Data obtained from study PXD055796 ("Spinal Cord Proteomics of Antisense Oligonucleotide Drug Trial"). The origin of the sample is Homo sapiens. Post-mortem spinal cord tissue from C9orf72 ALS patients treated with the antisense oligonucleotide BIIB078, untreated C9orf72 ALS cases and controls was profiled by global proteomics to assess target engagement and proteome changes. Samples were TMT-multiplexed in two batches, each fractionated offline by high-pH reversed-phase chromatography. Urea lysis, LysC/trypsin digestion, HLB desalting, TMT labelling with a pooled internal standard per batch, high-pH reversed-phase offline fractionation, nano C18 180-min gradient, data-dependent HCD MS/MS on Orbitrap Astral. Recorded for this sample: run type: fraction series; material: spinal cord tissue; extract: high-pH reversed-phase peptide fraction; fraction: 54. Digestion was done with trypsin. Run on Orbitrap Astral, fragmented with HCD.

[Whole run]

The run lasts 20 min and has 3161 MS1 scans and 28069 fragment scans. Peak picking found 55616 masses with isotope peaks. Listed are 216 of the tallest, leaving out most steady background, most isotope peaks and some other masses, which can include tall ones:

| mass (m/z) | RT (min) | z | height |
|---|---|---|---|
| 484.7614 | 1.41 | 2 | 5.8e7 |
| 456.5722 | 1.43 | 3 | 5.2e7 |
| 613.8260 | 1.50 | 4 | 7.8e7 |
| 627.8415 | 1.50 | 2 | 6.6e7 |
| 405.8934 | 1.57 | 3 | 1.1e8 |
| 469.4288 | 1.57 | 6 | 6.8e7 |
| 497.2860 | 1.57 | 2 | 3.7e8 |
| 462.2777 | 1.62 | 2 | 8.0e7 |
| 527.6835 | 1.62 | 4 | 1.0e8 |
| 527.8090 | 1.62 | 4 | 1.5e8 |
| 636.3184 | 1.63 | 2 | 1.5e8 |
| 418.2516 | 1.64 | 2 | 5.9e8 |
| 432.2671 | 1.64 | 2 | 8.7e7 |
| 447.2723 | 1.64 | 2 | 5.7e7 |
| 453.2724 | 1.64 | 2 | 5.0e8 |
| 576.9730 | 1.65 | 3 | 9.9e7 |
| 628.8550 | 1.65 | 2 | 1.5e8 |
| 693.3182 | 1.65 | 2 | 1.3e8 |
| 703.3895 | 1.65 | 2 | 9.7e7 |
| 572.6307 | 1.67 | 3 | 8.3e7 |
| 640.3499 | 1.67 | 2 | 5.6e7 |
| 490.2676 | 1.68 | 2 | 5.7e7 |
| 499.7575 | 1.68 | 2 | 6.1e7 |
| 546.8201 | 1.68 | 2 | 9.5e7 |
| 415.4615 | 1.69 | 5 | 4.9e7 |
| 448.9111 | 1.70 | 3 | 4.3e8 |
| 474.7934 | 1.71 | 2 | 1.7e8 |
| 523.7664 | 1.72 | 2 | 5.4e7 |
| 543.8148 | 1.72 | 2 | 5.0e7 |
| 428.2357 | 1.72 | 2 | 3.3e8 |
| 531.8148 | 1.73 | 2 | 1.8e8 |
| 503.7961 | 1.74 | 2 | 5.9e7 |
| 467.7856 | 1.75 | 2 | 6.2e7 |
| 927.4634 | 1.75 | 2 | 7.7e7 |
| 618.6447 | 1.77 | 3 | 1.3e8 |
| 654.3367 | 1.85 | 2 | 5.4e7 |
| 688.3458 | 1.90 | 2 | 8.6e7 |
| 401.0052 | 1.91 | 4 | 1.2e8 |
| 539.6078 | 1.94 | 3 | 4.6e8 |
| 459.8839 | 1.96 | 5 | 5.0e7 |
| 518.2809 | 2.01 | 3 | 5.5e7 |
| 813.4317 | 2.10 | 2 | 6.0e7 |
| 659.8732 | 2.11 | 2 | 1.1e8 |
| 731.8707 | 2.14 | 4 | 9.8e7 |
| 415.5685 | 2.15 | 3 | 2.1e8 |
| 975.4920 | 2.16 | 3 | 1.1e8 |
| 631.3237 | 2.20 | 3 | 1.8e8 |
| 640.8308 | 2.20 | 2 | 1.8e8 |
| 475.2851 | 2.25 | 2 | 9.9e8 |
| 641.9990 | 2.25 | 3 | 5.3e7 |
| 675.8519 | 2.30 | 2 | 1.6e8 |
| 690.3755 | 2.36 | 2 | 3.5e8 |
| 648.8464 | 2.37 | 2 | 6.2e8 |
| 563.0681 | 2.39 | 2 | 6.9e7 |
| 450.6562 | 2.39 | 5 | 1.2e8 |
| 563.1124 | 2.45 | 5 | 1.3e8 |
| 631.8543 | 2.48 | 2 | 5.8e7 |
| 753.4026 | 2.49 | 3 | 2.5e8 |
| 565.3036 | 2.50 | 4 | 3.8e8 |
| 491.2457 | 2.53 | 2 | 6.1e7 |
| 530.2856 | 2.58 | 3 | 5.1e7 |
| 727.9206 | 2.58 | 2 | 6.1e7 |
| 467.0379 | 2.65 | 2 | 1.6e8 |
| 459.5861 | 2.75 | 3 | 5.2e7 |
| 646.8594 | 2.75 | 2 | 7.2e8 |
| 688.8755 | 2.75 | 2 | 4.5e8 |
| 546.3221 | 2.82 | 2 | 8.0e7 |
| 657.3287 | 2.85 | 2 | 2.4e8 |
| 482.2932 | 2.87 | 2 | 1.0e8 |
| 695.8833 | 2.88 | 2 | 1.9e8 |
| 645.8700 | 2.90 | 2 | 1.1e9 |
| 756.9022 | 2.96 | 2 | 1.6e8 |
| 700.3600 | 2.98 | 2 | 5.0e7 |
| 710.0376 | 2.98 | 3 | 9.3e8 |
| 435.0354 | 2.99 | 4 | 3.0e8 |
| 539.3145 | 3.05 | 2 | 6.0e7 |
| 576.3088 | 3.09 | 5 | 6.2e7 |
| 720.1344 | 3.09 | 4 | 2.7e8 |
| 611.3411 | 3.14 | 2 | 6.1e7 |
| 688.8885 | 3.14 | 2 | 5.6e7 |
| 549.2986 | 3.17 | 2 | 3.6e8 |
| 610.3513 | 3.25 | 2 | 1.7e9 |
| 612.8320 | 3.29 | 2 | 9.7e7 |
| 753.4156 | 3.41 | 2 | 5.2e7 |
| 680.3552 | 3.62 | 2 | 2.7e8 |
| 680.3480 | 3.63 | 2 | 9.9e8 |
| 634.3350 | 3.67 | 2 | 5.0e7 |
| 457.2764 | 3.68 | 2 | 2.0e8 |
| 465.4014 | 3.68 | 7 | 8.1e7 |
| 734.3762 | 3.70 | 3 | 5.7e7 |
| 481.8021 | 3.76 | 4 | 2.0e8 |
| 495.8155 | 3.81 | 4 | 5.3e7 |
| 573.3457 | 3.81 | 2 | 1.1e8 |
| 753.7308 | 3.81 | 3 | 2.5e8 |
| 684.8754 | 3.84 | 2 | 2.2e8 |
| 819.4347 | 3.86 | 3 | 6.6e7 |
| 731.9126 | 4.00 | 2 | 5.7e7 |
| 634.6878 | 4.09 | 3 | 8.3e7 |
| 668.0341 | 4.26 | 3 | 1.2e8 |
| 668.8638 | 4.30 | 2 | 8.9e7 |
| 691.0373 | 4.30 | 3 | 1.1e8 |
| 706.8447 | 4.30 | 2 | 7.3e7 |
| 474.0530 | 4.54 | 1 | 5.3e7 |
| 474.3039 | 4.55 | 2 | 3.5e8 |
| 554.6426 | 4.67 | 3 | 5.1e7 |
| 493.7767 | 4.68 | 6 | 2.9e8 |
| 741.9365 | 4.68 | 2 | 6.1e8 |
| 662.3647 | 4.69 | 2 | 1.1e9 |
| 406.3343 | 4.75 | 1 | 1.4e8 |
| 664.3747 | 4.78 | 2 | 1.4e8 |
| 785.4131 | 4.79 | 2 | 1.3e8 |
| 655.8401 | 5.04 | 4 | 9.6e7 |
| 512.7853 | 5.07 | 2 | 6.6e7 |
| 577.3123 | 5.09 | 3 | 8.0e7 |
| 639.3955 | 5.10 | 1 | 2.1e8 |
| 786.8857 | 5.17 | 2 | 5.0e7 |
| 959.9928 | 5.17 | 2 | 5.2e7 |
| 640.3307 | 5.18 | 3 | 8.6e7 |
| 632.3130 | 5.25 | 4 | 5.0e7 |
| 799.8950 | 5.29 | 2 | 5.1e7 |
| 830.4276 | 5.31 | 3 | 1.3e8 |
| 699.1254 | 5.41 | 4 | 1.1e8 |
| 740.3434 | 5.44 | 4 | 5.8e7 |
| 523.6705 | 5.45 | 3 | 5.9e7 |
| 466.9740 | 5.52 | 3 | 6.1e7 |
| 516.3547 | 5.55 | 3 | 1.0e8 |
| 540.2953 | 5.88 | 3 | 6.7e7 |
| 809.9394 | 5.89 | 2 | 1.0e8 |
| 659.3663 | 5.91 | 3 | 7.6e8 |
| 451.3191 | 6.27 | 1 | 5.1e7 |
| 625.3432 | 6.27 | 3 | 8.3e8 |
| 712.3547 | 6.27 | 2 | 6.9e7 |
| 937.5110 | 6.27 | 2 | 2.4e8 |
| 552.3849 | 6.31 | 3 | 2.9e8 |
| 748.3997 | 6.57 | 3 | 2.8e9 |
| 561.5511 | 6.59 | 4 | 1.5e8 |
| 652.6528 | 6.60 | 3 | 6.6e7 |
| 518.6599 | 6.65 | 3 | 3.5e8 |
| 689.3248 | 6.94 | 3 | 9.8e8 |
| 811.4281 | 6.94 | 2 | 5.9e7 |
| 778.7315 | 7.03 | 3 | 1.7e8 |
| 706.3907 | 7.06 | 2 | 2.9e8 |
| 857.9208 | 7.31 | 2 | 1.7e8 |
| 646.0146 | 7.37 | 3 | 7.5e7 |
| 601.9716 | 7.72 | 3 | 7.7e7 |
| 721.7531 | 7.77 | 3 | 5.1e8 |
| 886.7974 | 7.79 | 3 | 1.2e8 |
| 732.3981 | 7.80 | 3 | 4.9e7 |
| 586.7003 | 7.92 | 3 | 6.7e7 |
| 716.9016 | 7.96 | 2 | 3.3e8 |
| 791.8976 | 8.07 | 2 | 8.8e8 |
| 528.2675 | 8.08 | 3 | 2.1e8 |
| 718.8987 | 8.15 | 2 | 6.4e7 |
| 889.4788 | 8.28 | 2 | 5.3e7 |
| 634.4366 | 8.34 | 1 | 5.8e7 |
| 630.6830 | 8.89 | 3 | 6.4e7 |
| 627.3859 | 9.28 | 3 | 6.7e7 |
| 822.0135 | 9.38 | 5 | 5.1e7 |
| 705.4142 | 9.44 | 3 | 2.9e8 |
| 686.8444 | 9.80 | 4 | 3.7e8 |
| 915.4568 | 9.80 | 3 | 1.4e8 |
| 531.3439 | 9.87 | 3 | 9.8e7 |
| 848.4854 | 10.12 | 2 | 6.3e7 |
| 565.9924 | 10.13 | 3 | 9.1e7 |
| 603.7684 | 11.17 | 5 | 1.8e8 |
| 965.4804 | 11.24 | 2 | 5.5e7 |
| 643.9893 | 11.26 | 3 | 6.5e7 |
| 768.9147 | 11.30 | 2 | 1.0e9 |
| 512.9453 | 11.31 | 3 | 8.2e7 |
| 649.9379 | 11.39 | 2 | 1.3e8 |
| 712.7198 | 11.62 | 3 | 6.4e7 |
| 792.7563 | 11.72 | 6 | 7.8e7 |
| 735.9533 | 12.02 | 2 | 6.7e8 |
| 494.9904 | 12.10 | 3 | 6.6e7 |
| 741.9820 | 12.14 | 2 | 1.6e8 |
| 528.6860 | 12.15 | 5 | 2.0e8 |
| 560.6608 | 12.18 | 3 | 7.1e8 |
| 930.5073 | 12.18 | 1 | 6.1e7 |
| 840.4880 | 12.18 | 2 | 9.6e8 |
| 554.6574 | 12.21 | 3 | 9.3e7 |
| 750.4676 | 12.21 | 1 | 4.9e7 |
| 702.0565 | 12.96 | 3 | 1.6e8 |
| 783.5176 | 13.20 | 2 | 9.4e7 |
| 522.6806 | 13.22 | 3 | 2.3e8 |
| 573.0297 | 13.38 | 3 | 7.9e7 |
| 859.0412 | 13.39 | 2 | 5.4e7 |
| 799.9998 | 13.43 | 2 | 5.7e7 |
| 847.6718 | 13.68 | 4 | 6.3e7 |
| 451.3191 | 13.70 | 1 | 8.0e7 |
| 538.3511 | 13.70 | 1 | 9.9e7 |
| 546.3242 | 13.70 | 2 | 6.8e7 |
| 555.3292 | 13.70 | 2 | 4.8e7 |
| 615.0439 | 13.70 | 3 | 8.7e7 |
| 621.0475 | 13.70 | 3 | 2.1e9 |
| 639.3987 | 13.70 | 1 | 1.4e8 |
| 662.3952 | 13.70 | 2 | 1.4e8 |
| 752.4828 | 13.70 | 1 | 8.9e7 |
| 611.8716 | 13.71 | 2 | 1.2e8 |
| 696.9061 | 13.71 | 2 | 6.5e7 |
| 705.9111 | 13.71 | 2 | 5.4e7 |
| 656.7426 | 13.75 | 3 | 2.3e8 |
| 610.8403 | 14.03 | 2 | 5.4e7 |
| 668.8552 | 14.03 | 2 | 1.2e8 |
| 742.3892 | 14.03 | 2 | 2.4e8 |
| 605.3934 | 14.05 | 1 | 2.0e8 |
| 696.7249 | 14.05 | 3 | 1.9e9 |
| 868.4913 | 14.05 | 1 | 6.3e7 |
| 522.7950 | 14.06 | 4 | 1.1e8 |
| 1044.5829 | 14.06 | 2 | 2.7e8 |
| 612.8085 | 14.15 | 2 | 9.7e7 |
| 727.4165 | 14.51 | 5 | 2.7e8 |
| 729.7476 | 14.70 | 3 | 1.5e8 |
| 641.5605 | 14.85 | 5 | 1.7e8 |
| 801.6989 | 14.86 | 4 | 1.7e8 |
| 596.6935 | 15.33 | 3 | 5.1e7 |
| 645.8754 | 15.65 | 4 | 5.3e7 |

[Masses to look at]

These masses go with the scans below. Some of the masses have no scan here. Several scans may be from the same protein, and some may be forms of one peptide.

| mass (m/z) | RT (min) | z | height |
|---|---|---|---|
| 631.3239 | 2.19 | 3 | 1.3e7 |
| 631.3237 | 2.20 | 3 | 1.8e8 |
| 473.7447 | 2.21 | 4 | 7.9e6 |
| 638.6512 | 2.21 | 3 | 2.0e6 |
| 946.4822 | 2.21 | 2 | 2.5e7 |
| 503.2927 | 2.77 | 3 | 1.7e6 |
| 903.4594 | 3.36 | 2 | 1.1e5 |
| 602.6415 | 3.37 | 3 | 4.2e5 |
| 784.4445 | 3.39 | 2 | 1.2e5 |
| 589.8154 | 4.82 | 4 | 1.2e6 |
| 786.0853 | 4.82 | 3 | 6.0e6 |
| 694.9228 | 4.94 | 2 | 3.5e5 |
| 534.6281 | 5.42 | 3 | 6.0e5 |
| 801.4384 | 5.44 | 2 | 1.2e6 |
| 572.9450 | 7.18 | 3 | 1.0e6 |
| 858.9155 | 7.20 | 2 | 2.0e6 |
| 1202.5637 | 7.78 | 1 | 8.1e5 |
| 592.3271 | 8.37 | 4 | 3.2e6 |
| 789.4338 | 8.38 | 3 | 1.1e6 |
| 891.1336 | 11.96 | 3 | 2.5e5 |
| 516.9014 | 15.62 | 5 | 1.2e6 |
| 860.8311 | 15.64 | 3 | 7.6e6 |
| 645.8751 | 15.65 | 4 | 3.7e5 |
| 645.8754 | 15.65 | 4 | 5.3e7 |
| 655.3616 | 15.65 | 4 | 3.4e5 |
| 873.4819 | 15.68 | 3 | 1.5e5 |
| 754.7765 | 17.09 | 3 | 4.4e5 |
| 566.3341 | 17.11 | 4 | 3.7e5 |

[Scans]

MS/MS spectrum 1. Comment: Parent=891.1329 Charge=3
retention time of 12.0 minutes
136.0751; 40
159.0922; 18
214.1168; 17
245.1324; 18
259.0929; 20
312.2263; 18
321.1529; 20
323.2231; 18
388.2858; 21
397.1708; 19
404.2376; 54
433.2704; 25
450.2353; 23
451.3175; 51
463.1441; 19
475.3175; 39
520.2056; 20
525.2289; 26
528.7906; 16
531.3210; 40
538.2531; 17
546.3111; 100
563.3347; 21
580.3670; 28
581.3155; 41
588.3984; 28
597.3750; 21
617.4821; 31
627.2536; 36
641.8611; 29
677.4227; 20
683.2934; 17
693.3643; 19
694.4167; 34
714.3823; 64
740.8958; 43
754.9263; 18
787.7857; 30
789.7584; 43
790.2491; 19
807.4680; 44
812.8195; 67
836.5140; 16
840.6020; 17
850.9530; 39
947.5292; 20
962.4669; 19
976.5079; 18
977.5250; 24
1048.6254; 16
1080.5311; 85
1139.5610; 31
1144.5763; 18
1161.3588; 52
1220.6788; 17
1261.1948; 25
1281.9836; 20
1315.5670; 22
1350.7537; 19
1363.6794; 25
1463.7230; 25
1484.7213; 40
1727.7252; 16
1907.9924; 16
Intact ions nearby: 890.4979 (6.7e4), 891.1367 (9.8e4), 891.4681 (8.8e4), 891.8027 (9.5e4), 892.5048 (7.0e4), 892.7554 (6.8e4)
Peptide candidates: {"(tmtpro)-QQFVANVEEEEAWINEK(tmtpro)": "70%"}
Marked peaks:
immonium W 159.0922
b1 433.2704
y1 451.3175
y2-NH3 563.3347
y2 580.3670
y3 694.4167
b4 807.4680
b8 1220.6788

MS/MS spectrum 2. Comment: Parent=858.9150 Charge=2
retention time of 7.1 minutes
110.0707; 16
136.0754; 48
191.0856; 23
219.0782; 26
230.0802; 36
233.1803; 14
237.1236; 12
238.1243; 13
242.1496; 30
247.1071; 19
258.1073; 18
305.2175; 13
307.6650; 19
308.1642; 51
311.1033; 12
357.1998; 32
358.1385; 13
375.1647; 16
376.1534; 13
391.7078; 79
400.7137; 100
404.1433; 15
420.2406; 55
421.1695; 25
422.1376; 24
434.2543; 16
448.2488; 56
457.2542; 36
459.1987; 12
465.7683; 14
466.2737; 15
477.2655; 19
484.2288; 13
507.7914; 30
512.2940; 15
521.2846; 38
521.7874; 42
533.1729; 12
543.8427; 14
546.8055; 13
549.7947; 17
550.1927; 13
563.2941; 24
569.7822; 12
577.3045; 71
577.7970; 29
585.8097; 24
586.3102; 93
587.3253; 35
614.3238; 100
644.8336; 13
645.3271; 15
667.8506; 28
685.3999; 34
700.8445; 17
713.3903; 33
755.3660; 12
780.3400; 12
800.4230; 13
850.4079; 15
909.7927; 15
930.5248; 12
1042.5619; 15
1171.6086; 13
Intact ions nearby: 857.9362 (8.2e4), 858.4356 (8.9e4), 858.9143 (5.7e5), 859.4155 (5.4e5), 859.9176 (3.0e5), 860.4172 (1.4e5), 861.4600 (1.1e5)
Peptide candidates: {"(tmtpro)-DGHVSLQEYM(ox)AF": "99%"}
Marked peaks:
immonium H 110.0707
immonium Y 136.0754
y2 237.1236
whole tag 305.2175
b1 420.2406
int QEY 421.1695
b6-H2O^2+ 448.2488
b6^2+ 457.2542
b2 477.2655
b7^2+ 521.2846
b7^2+ iso1 521.7874
b8-NH3^2+ 577.3045
b8^2+ 585.8097
b3 614.3238
a4 685.3999
b4 713.3903
b5 800.4230
p-NH3^2+ 850.4079

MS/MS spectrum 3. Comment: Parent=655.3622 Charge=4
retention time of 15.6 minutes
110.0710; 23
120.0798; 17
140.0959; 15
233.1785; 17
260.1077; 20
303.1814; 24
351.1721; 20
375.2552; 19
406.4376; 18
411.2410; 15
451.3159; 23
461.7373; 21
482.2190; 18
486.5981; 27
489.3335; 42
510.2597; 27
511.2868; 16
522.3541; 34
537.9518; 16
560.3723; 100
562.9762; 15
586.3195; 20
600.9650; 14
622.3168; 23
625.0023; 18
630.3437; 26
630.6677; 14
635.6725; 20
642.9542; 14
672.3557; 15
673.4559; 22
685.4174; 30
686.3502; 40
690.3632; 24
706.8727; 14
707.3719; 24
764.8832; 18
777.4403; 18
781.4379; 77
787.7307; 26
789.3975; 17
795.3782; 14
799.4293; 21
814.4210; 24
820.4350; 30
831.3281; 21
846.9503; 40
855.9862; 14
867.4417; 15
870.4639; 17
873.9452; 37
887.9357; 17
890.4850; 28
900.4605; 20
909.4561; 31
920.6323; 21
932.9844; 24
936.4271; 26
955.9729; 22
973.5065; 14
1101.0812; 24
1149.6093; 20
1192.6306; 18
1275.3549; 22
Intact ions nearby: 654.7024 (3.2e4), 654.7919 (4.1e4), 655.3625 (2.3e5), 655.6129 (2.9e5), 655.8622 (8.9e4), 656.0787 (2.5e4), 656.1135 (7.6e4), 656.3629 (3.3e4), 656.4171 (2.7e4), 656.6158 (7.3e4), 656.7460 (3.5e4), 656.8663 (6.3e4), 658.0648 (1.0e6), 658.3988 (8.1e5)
Peptide candidates: {"(tmtpro)-IAALQAFADQLIAAGHYAK(tmtpro) and a calcium ion in place of two protons (+37.947 Da), position not fixed by the fragments": "90%"}
Marked peaks:
immonium H 110.0710
immonium F 120.0798
y1 451.3159
b2 489.3335
y11^3+ 510.2597
y7^2+ 511.2868
y2 522.3541
b3 560.3723
b4 673.4559
y3 685.4174
y11^2+ 764.8832
y13^2+ 873.9452
y14-H2O^2+ 900.4605
y14^2+ 909.4561
y15^2+ 973.5065
y18^2+ 1101.0812

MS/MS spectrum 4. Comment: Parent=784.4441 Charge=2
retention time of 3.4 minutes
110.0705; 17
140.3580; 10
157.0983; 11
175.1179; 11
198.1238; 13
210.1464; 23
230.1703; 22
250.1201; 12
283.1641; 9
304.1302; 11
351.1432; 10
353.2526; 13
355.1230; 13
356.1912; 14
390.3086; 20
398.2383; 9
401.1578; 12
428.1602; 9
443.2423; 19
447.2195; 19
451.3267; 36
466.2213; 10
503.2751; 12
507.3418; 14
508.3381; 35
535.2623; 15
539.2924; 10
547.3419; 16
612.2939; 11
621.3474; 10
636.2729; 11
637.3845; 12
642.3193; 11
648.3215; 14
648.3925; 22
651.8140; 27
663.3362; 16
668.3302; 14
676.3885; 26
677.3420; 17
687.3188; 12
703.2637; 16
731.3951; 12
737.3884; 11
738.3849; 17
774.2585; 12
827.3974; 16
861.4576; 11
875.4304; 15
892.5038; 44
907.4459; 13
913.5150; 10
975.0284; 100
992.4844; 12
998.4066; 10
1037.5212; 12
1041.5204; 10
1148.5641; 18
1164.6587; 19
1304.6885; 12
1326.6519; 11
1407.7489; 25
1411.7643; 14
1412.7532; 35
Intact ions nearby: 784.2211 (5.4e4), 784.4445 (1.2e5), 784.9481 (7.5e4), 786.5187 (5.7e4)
Peptide candidates: {"(tmtpro)-LEEPGTEGK(tmtpro)": "95%"}
Marked peaks:
a1 390.3086
y1 451.3267
y2 508.3381
b2 547.3419
y3 637.3845
a3 648.3925
b3 676.3885
y6 892.5038

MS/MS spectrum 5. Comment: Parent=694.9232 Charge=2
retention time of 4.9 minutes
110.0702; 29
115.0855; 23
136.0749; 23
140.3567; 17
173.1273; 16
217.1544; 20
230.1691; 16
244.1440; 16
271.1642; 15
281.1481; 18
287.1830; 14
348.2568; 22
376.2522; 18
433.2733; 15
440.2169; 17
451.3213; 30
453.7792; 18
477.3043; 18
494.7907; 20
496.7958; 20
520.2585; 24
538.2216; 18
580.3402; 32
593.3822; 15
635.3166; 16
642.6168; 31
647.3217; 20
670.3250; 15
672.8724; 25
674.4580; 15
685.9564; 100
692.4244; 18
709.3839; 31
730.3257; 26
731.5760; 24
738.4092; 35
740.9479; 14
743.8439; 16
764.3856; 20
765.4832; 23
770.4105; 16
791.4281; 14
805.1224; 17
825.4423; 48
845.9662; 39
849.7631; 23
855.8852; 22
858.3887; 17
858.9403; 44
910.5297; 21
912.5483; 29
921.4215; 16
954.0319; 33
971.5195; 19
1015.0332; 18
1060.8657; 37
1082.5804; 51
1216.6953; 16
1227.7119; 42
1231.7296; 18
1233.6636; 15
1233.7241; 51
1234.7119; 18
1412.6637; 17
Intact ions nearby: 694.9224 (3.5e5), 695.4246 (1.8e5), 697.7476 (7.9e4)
Peptide candidates: {"(tmtpro)-ATFNSIK(tmtpro)": "80%"}
Marked peaks:
a1 348.2568
b1 376.2522
y1 451.3213
b2 477.3043
b4 738.4092
y4 765.4832
b5 825.4423
y5 912.5483

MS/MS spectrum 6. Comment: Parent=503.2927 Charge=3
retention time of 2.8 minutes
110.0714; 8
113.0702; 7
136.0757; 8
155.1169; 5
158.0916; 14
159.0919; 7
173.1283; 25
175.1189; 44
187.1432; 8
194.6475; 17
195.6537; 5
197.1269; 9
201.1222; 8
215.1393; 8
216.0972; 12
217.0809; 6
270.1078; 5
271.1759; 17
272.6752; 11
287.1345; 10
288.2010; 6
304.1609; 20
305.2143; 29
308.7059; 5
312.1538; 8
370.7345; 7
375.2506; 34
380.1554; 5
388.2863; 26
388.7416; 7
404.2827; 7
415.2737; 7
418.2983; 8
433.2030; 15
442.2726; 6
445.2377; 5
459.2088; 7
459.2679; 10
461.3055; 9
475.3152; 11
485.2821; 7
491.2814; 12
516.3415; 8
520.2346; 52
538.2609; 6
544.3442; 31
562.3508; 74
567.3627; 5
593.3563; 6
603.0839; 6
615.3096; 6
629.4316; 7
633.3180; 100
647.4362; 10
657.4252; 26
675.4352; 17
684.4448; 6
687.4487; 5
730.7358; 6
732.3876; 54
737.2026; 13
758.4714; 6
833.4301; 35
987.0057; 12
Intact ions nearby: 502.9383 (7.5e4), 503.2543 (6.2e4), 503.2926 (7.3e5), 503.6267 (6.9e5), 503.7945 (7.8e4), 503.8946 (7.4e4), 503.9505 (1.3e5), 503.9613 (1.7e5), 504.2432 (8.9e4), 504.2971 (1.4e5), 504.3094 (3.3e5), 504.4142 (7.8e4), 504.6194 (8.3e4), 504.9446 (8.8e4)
Peptide candidates: {"EK(tmtpro)LTVLSEER": "99%"}
Marked peaks:
y1-NH3 158.0916
int TV-CO 173.1283
y1 175.1189
int LT-CO 187.1432
int LT-H2O 197.1269
int TV 201.1222
int LT 215.1393
int SE 217.0809
b2-H2O^2+ 272.6752
y2-NH3 287.1345
y2 304.1609
whole tag 305.2143
b4^2+ 388.7416
y3 433.2030
int LSEE 459.2088
y4 520.2346
b2-H2O 544.3442
b2 562.3508
y5-H2O 615.3096
y5 633.3180
a3 647.4362
b3-H2O 657.4252
b3 675.4352
y6 732.3876
b4-H2O 758.4714
y7 833.4301

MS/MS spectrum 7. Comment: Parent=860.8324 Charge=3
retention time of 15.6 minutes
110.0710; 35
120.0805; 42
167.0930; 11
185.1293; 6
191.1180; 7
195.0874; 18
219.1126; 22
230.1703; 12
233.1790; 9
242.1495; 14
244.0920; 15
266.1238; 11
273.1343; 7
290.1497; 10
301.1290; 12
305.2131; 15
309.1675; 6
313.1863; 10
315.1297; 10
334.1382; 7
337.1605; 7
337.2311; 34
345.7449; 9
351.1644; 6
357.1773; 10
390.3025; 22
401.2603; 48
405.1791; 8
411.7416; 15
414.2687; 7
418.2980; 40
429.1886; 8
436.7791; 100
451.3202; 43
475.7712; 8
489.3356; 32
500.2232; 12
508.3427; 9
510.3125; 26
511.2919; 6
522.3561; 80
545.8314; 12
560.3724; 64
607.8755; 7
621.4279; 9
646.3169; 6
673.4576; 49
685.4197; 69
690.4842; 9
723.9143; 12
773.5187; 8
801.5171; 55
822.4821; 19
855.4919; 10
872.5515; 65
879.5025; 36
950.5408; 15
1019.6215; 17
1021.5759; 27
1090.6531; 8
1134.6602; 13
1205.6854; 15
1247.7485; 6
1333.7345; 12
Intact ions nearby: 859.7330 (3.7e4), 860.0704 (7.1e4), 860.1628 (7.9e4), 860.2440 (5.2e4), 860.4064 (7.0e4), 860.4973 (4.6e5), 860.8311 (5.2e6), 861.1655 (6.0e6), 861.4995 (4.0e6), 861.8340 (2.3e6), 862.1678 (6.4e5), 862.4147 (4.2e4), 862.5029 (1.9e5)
Relative to scan 3, the neutral mass is about 37.94 Da lighter. The peaks in common include that scan's b2, b3, b4, y1, y2, y3 and y7^2+.
Peptide candidates: {"(tmtpro)-IAALQAFADQLIAAGHYAK(tmtpro)": "99%"}
Marked peaks:
immonium H 110.0710
immonium F 120.0805
int GH-CO 167.0930
int AL 185.1293
int AF-CO 191.1180
int GH 195.0874
int AF 219.1126
int LQ 242.1495
int DQ 244.0920
int AGH 266.1238
int HY-CO 273.1343
int AFA 290.1497
int HY 301.1290
whole tag 305.2131
int ALQ 313.1863
int ADQ 315.1297
int FAD 334.1382
int AAGH 337.1605
int DQL 357.1773
a1 390.3025
int AFAD 405.1791
y4^2+ 411.7416
b1 418.2980
int AGHY 429.1886
y1 451.3202
y6^2+ 475.7712
b2 489.3356
y7^2+ 511.2919
y2 522.3561
b3 560.3724
b4 673.4576
y3 685.4197
a5 773.5187
b5 801.5171
y4 822.4821
b6 872.5515
y5 879.5025
y6 950.5408
b7 1019.6215
y7 1021.5759
b8 1090.6531
y8 1134.6602
b9 1205.6854
y9 1247.7485
b10 1333.7345

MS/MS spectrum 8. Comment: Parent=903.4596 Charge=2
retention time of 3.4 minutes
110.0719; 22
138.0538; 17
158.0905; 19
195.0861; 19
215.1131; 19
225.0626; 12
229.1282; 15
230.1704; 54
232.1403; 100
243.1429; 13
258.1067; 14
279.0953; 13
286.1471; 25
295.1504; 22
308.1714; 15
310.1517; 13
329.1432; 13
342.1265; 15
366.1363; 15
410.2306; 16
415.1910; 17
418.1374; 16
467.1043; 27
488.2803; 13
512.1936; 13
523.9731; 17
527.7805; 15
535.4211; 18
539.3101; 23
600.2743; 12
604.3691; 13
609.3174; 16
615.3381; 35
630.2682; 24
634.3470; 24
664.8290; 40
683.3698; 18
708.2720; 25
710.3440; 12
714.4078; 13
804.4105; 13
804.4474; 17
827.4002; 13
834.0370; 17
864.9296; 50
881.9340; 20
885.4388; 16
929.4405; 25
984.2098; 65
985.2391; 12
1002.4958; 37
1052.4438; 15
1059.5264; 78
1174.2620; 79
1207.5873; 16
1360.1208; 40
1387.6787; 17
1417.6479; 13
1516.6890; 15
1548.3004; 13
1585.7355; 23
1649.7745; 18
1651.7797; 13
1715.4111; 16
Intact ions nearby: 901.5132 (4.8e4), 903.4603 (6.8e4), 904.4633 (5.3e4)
Peptide candidates: {"(tmtpro)-NNVDGHLYELDGR": "95%"}
Marked peaks:
immonium H 110.0719
y1-NH3 158.0905
y2-NH3 215.1131
y2 232.1403
int GHL 308.1714
int NVD 329.1432
b7^2+ 527.7805
a3 604.3691
b8^2+ 609.3174
b3-NH3 615.3381
b9-H2O^2+ 664.8290
b5 804.4105
y8 1002.4958
y9 1059.5264
y12 1387.6787

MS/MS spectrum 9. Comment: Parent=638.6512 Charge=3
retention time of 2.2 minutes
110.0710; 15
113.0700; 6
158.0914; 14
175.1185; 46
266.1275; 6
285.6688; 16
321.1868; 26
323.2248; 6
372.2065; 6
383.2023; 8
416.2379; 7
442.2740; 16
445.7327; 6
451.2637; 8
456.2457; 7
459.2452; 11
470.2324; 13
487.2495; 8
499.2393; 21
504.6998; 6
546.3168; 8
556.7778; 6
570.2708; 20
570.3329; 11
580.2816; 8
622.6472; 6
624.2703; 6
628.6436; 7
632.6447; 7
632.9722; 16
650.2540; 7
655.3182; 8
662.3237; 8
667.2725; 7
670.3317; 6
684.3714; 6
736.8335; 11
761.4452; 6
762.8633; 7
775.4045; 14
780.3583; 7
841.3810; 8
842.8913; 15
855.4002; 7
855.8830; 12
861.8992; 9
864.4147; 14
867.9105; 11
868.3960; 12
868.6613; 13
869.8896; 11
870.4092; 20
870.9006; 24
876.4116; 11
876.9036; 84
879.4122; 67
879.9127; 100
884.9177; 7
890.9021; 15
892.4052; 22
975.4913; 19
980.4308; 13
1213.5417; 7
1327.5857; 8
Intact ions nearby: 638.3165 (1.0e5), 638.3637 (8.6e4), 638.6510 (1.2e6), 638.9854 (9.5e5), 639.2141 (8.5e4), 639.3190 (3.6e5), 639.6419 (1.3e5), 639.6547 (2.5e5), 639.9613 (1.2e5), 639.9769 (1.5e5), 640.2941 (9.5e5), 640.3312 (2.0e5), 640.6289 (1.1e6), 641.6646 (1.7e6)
Peptide candidates: {"(tmtpro)-HQAFEAELSANQSR with a sodium ion in place of a proton (+21.982 Da); the site is not settled": "90%"}
Marked peaks:
immonium H 110.0710
y1-NH3 158.0914
y1 175.1185
b2^2+ 285.6688
b3^2+ 321.1868
b1 442.2740
b5^2+ 459.2452
y9^2+ 499.2393
b7^2+ 570.2708
b2 570.3329
p-H2O^3+ 632.6447
p-NH3^3+ 632.9722
y6 662.3237
b9^2+ 670.3317
y13^2+ 736.8335
b11^2+ 762.8633
y7 775.4045
b13-NH3^2+ 861.8992
b13^2+ 870.4092
y9-NH3 980.4308
y12-NH3 1327.5857

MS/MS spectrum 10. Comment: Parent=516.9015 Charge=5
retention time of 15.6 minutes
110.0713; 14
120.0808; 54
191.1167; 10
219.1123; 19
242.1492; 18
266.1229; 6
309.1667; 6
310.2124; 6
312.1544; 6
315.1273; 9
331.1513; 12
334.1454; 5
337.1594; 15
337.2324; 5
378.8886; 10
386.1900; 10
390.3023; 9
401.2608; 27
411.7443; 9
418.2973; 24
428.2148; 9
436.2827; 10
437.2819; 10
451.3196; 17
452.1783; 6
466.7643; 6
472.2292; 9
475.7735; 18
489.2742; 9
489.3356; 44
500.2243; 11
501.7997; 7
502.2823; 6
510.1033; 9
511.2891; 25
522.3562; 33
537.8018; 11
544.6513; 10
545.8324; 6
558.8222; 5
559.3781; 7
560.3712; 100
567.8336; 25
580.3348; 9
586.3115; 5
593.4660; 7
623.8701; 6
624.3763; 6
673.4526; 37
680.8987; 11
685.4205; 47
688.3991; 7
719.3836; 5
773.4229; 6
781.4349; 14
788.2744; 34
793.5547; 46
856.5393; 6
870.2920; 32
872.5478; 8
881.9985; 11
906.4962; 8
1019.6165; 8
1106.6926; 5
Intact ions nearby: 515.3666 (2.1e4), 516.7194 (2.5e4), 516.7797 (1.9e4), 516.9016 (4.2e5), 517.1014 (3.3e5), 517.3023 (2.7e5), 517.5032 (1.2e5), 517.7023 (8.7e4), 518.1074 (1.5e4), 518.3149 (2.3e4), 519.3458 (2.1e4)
Same neutral mass as scan 7, at another charge and at about the same time. The peaks in common include that scan's b6, b7, y1, y2, y3, y4^2+, y6^2+ and y7^2+.
Peptide candidates: {"(tmtpro)-IAALQAFADQLIAAGHYAK(tmtpro)": "99%"}
Marked peaks:
immonium H 110.0713
immonium F 120.0808
int AF-CO 191.1167
int AF 219.1123
int LQ 242.1492
int AGH 266.1229
int ADQ 315.1273
int AAGH 337.1594
y8^3+ 378.8886
a1 390.3023
y4^2+ 411.7443
b1 418.2973
int ADQL 428.2148
y1 451.3196
y6^2+ 475.7735
b2 489.3356
y7^2+ 511.2891
y2 522.3562
b3 560.3712
y8^2+ 567.8336
y9^2+ 624.3763
b4 673.4526
y3 685.4205
y10^2+ 688.3991
y12^2+ 781.4349
b6 872.5478
b7 1019.6165

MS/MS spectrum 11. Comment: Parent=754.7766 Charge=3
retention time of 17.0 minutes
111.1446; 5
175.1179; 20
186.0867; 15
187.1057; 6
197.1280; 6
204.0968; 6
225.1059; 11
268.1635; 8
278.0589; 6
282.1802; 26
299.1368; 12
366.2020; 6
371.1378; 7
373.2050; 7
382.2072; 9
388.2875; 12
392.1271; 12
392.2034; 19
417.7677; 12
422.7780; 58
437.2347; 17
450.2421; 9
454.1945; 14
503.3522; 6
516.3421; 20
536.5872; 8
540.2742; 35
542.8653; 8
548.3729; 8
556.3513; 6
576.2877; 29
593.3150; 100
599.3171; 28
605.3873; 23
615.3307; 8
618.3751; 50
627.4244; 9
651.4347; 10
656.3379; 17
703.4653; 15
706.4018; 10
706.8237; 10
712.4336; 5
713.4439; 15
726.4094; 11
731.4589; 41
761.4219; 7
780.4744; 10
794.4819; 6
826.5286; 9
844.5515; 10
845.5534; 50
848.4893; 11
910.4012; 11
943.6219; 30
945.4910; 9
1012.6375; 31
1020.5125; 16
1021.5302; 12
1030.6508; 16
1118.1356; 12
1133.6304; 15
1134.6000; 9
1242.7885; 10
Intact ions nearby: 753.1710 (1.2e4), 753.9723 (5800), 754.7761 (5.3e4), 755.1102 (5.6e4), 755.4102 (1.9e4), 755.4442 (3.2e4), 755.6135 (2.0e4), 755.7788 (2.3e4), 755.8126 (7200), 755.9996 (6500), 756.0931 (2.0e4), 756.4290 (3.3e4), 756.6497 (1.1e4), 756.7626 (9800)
Peptide candidates: {"(tmtpro)-LAELLVSVLEQGLPPSHR": "99%"}
Marked peaks:
y1 175.1179
int QG 186.0867
int VS 187.1057
int GLP 268.1635
y7-H2O^2+ 373.2050
y7^2+ 382.2072
y8-H2O^2+ 437.2347
y5-NH3 576.2877
y5 593.3150
b3 618.3751
a4 703.4653
y6 706.4018
b4-H2O 713.4439
b4 731.4589
b5-H2O 826.5286
b5 844.5515
b6 943.6219
b7-H2O 1012.6375
y9 1020.5125
b7 1030.6508
b9 1242.7885

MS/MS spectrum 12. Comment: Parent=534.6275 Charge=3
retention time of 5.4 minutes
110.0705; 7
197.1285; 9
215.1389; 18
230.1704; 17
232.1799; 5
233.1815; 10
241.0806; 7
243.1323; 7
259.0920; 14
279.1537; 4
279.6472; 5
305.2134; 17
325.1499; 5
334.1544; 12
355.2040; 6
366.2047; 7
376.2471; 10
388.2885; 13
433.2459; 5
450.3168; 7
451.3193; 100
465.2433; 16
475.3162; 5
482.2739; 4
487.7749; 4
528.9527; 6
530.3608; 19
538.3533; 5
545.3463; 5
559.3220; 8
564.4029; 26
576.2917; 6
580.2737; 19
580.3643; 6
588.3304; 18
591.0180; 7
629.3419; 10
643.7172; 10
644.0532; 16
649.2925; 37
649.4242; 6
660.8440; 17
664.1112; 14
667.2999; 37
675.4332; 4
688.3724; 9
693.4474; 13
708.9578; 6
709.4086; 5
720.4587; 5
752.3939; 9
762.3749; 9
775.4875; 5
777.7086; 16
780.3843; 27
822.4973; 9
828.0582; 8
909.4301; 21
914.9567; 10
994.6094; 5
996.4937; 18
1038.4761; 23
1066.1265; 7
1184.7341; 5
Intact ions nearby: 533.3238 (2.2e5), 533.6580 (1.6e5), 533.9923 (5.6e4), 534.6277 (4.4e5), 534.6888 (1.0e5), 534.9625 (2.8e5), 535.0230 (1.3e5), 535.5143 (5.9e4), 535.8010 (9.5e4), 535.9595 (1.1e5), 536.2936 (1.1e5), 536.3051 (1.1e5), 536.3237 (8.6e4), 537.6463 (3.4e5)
Peptide candidates: {"(tmtpro)-C(cam)N(deam)SLEEIK(tmtpro)": "99%"}
Marked peaks:
int LE-CO 215.1389
int EE-H2O 241.0806
int LE 243.1323
int EE 259.0920
whole tag 305.2134
y1 451.3193
b1 465.2433
p-NH3^3+ 528.9527
y2 564.4029
b2 580.2737
b3-H2O 649.2925
b3 667.2999
y3-H2O 675.4332
y3 693.4474
a4 752.3939
b4-H2O 762.3749
b4 780.3843
y4 822.4973
b5 909.4301
b6 1038.4761

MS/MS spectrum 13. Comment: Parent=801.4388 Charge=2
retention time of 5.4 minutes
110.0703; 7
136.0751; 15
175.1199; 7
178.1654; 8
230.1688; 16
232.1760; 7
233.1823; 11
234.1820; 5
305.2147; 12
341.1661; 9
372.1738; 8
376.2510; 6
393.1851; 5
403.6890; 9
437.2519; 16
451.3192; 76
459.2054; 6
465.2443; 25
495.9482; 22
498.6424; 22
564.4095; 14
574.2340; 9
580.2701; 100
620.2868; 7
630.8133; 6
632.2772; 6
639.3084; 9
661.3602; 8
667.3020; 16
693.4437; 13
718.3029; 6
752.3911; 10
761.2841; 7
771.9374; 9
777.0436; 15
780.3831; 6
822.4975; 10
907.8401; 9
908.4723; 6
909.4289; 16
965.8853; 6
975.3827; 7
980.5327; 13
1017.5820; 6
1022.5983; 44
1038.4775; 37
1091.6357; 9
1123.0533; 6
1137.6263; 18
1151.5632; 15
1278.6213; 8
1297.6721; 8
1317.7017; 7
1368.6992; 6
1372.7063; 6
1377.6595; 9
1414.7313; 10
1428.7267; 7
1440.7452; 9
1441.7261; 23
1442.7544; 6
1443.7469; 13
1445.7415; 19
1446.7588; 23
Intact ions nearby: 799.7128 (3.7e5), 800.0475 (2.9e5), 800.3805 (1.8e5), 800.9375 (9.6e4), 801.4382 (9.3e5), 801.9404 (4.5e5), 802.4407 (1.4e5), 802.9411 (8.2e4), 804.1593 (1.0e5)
The same neutral mass as scan 12, in a different charge state and at about the same time. The peaks in common include that scan's b3, b4, b5, b6, y1, y2, y3 and y4.
Peptide candidates: {"(tmtpro)-C(cam)N(deam)SLEEIK(tmtpro)": "99%"}
Marked peaks:
whole tag 305.2147
int LEE 372.1738
a1 437.2519
y1 451.3192
int SLEE 459.2054
b1 465.2443
y2 564.4095
b2 580.2701
a3 639.3084
b3 667.3020
y3 693.4437
a4 752.3911
b4 780.3831
y4 822.4975
b5 909.4289
y6 1022.5983
b6 1038.4775
y7 1137.6263
b7 1151.5632

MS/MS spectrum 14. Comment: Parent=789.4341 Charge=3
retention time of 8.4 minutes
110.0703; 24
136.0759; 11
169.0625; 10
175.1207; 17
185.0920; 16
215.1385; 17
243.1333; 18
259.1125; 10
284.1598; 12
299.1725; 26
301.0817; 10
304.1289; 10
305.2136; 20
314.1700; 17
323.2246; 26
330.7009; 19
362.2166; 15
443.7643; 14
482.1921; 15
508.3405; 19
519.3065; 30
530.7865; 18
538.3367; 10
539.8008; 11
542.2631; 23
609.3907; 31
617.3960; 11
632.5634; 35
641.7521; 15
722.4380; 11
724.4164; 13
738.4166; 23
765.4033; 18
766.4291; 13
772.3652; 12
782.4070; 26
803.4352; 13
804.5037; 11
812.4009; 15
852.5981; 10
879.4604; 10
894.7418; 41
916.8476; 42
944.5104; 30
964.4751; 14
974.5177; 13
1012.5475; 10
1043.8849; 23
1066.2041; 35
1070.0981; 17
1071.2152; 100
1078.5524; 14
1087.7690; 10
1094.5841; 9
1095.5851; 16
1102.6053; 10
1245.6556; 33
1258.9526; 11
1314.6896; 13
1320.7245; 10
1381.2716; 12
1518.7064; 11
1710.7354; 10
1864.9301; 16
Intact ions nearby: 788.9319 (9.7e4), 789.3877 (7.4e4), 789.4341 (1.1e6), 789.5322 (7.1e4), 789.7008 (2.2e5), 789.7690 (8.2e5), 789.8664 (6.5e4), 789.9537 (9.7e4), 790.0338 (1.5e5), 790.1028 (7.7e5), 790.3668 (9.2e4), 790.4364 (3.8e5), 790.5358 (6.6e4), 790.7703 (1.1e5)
Peptide candidates: {"LEAELAAHEPAIQGVLDTGK(tmtpro)": "90%"}
Marked peaks:
immonium H 110.0703
a2 215.1385
b2 243.1333
whole tag 305.2136
b3 314.1700
y2 508.3405
y3 609.3907
y4 724.4164
b15^2+ 765.4033
y12^2+ 766.4291
b17^2+ 879.4604
b9 964.4751
b12 1245.6556

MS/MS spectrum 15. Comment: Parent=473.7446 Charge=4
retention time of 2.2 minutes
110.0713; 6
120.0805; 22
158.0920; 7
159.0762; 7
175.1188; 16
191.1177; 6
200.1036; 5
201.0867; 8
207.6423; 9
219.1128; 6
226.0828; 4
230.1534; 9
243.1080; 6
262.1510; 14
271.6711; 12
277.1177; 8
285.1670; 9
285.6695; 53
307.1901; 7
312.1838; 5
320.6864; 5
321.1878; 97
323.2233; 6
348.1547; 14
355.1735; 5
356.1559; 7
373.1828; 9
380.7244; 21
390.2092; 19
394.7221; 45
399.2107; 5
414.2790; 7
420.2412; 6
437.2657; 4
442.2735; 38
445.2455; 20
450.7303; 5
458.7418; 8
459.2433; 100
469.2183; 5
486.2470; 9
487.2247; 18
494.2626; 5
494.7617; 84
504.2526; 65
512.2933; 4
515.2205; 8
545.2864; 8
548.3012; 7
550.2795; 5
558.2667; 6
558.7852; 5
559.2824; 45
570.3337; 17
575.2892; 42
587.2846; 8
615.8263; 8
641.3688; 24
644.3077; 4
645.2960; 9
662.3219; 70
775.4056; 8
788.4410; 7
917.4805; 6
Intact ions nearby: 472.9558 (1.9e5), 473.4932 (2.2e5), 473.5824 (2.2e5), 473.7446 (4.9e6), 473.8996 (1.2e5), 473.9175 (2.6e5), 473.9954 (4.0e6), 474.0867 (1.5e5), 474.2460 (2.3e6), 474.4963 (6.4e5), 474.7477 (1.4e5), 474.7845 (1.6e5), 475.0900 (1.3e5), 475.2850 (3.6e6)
Against scan 9, the neutral mass is about 21.98 Da lighter. Shared peaks include that scan's b1, b2, b2^2+, b3^2+, b5^2+, y1, y6 and y7. Shifted by that mass, divided by the ion's charge: that scan's b7^2+ to 559.2824.
Peptide candidates: {"(tmtpro)-HQAFEAELSANQSR": "99%"}
Marked peaks:
immonium H 110.0713
immonium F 120.0805
y1-NH3 158.0920
int SA 159.0762
y1 175.1188
int AF-CO 191.1177
int QA 200.1036
int EA 201.0867
int AF 219.1128
int NQ 243.1080
y2 262.1510
int FE 277.1177
b2^2+ 285.6695
b3-H2O^2+ 312.1838
b3^2+ 321.1878
int AFE 348.1547
y3-NH3 373.1828
y3 390.2092
b4^2+ 394.7221
a1 414.2790
b1 442.2735
b5-NH3^2+ 450.7303
b5^2+ 459.2433
y4-H2O 486.2470
y4-NH3 487.2247
b6^2+ 494.7617
y4 504.2526
b7-H2O^2+ 550.2795
y5-NH3 558.2667
b7^2+ 559.2824
b2 570.3337
y5 575.2892
b8^2+ 615.8263
b3 641.3688
y6-H2O 644.3077
y6-NH3 645.2960
y6 662.3219
y7 775.4056
b4 788.4410
b5 917.4805

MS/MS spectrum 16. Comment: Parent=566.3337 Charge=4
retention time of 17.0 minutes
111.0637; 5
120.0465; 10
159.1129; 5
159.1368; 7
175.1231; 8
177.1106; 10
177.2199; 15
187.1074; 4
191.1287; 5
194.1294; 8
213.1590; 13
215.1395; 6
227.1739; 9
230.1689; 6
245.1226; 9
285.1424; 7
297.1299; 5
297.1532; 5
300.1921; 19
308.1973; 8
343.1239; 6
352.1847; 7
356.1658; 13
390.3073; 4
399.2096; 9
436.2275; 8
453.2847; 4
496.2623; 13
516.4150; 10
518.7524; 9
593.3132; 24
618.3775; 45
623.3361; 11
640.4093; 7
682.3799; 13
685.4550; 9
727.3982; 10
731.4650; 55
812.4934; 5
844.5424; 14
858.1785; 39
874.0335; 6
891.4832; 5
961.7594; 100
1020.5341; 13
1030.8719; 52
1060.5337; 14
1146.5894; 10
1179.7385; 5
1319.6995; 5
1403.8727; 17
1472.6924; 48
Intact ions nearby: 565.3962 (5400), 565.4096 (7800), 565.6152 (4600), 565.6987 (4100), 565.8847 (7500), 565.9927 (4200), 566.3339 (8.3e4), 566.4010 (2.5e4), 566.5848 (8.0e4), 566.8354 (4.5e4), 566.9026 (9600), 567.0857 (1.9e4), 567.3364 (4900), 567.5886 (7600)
Same neutral mass as scan 11, at another charge and at about the same time. Recurring here: that scan's b3, b4, b5, y5 and y9.
Peptide candidates: {"(tmtpro)-LAELLVSVLEQGLPPSHR": "99%"}
Marked peaks:
int LVS 300.1921
int LPP 308.1973
a1 390.3073
y3 399.2096
y4 496.2623
y5 593.3132
b3 618.3775
b4 731.4650
b5 844.5424
y8 891.4832
y9 1020.5341
y12 1319.6995

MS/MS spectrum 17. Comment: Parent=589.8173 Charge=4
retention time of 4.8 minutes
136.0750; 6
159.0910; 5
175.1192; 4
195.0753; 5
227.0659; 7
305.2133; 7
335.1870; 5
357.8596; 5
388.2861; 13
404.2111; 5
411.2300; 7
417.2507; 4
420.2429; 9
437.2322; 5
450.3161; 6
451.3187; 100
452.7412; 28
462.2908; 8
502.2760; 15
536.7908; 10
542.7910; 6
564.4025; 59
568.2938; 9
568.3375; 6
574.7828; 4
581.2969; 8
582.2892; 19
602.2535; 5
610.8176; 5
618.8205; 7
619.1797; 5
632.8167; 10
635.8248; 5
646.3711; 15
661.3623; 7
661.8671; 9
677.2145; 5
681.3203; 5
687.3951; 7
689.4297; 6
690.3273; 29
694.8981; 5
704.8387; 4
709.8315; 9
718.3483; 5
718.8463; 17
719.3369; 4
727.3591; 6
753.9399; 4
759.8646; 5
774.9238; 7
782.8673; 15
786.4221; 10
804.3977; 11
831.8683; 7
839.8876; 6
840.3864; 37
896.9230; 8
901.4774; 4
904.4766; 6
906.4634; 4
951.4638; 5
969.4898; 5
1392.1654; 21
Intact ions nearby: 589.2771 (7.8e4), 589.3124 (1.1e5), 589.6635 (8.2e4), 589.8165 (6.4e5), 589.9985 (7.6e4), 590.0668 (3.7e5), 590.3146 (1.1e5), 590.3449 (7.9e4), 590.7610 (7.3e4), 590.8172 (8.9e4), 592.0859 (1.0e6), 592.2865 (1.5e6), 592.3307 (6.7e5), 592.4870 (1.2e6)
Peptide candidates: {"(tmtpro)-DRVNDVC(cam)TN(deam)GQDLIK(tmtpro)": "98%"}
Marked peaks:
whole tag 305.2133
b1 420.2429
y1 451.3187
b5^2+ 452.7412
b6^2+ 502.2760
y2 564.4025
b7^2+ 582.2892
b8^2+ 632.8167
b9-H2O^2+ 681.3203
b9^2+ 690.3273
b10-H2O^2+ 709.8315
b11^2+ 782.8673
b12-NH3^2+ 831.8683
b12^2+ 840.3864
b13^2+ 896.9230
b5 904.4766

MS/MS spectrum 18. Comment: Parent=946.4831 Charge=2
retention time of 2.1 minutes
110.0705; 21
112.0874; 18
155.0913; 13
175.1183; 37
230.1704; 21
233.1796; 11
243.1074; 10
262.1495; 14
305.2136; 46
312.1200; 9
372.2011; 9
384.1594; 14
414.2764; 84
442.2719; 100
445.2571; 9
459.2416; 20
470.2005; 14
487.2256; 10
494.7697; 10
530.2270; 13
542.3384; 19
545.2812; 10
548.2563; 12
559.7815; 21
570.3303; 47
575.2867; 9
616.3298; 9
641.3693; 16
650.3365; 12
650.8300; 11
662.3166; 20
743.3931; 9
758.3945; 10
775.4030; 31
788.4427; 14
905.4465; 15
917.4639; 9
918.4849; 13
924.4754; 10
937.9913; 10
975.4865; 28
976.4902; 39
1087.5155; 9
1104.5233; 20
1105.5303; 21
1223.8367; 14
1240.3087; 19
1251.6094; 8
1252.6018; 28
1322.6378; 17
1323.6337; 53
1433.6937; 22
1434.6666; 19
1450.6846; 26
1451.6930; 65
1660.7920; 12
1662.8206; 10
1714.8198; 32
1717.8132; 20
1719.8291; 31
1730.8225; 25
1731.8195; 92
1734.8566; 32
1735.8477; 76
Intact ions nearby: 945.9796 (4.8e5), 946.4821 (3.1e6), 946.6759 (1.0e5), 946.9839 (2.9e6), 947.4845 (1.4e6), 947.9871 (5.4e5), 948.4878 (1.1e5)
The same neutral mass as scan 15, in a different charge state and at about the same time. Recurring here: scan 15's b3, b4, b5, y1, y2, y5, y6 and y7.
Peptide candidates: {"(tmtpro)-HQAFEAELSANQSR": "99%"}
Marked peaks:
immonium H 110.0705
immonium R-NH3 112.0874
y1 175.1183
int NQ 243.1074
y2 262.1495
whole tag 305.2136
y3-H2O 372.2011
a1 414.2764
b1 442.2719
y4-NH3 487.2256
a2 542.3384
b2 570.3303
y5 575.2867
b3 641.3693
b9-H2O^2+ 650.3365
b9-NH3^2+ 650.8300
y6 662.3166
y7 775.4030
b4 788.4427
b5 917.4639
y9 975.4865
y10-NH3 1087.5155
y10 1104.5233
y10 iso1 1105.5303
y11 1251.6094
y12 1322.6378
y13 1450.6846
b13 1717.8132

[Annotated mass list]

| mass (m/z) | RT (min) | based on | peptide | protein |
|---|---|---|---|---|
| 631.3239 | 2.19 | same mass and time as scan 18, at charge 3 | (tmtpro)-HQAFEAELSANQSR | SPTAN1 |
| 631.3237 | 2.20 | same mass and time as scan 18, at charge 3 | (tmtpro)-HQAFEAELSANQSR | SPTAN1 |
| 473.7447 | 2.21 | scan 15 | (tmtpro)-HQAFEAELSANQSR | SPTAN1 |
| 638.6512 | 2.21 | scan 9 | (tmtpro)-HQAFEAELSANQSR with a sodium ion in place of a proton (+21.982 Da) (unlocalised) | SPTAN1 |
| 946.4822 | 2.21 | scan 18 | (tmtpro)-HQAFEAELSANQSR | SPTAN1 |
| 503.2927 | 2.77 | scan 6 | EK(tmtpro)LTVLSEER | SPTAN1 |
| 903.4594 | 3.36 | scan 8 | (tmtpro)-NNVDGHLYELDGR | UCHL1 |
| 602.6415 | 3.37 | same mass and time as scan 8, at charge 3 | (tmtpro)-NNVDGHLYELDGR | UCHL1 |
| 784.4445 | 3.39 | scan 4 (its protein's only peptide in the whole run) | (tmtpro)-LEEPGTEGK(tmtpro) | WWC1 (rests on one peptide) |
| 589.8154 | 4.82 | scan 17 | (tmtpro)-DRVNDVC(cam)TN(deam)GQDLIK(tmtpro) | SPTAN1 |
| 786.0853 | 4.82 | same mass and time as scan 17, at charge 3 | (tmtpro)-DRVNDVC(cam)TN(deam)GQDLIK(tmtpro) | SPTAN1 |
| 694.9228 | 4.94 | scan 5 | (tmtpro)-ATFNSIK(tmtpro) (uncertain) | SPTAN1, if the peptide is right |
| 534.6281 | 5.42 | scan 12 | (tmtpro)-C(cam)N(deam)SLEEIK(tmtpro) | SPTAN1 |
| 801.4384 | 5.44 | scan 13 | (tmtpro)-C(cam)N(deam)SLEEIK(tmtpro) | SPTAN1 |
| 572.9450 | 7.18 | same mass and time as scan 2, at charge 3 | (tmtpro)-DGHVSLQEYM(ox)AF | SPTAN1 |
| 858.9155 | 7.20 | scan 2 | (tmtpro)-DGHVSLQEYM(ox)AF | SPTAN1 |
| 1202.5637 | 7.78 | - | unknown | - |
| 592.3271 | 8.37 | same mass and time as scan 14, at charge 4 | LEAELAAHEPAIQGVLDTGK(tmtpro) | SPTAN1 |
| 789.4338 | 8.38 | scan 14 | LEAELAAHEPAIQGVLDTGK(tmtpro) | SPTAN1 |
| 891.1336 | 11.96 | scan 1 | (tmtpro)-QQFVANVEEEEAWINEK(tmtpro) (uncertain) | SPTAN1, if the peptide is right |
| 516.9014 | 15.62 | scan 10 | (tmtpro)-IAALQAFADQLIAAGHYAK(tmtpro) | SPTAN1 |
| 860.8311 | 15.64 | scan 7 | (tmtpro)-IAALQAFADQLIAAGHYAK(tmtpro) | SPTAN1 |
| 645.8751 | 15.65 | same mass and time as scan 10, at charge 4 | (tmtpro)-IAALQAFADQLIAAGHYAK(tmtpro) | SPTAN1 |
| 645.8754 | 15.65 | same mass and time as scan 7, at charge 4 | (tmtpro)-IAALQAFADQLIAAGHYAK(tmtpro) | SPTAN1 |
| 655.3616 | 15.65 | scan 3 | (tmtpro)-IAALQAFADQLIAAGHYAK(tmtpro) with a calcium ion in place of two protons (+37.947 Da); the site is not settled | SPTAN1 |
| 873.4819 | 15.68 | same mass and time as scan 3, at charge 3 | (tmtpro)-IAALQAFADQLIAAGHYAK(tmtpro) with a calcium ion in place of two protons (+37.947 Da) (unlocalised) | SPTAN1 |
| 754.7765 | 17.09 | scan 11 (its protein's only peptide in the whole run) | (tmtpro)-LAELLVSVLEQGLPPSHR | RIC8A (rests on one peptide) |
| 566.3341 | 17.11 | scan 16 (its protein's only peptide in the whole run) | (tmtpro)-LAELLVSVLEQGLPPSHR | RIC8A (rests on one peptide) |

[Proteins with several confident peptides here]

- Scans 2, 3, 6, 7, 9, 10, 12, 13, 14, 15, 17 and 18: 7 peptides of Spectrin alpha chain, non-erythrocytic 1 (SPTAN1, Q13813). These scans cover residues 440-449, 614-627, 1501-1519, 1809-1828, 1924-1938, 2120-2127 and 2383-2394 of its 2472 residues. Scans 1 and 5 may belong here too.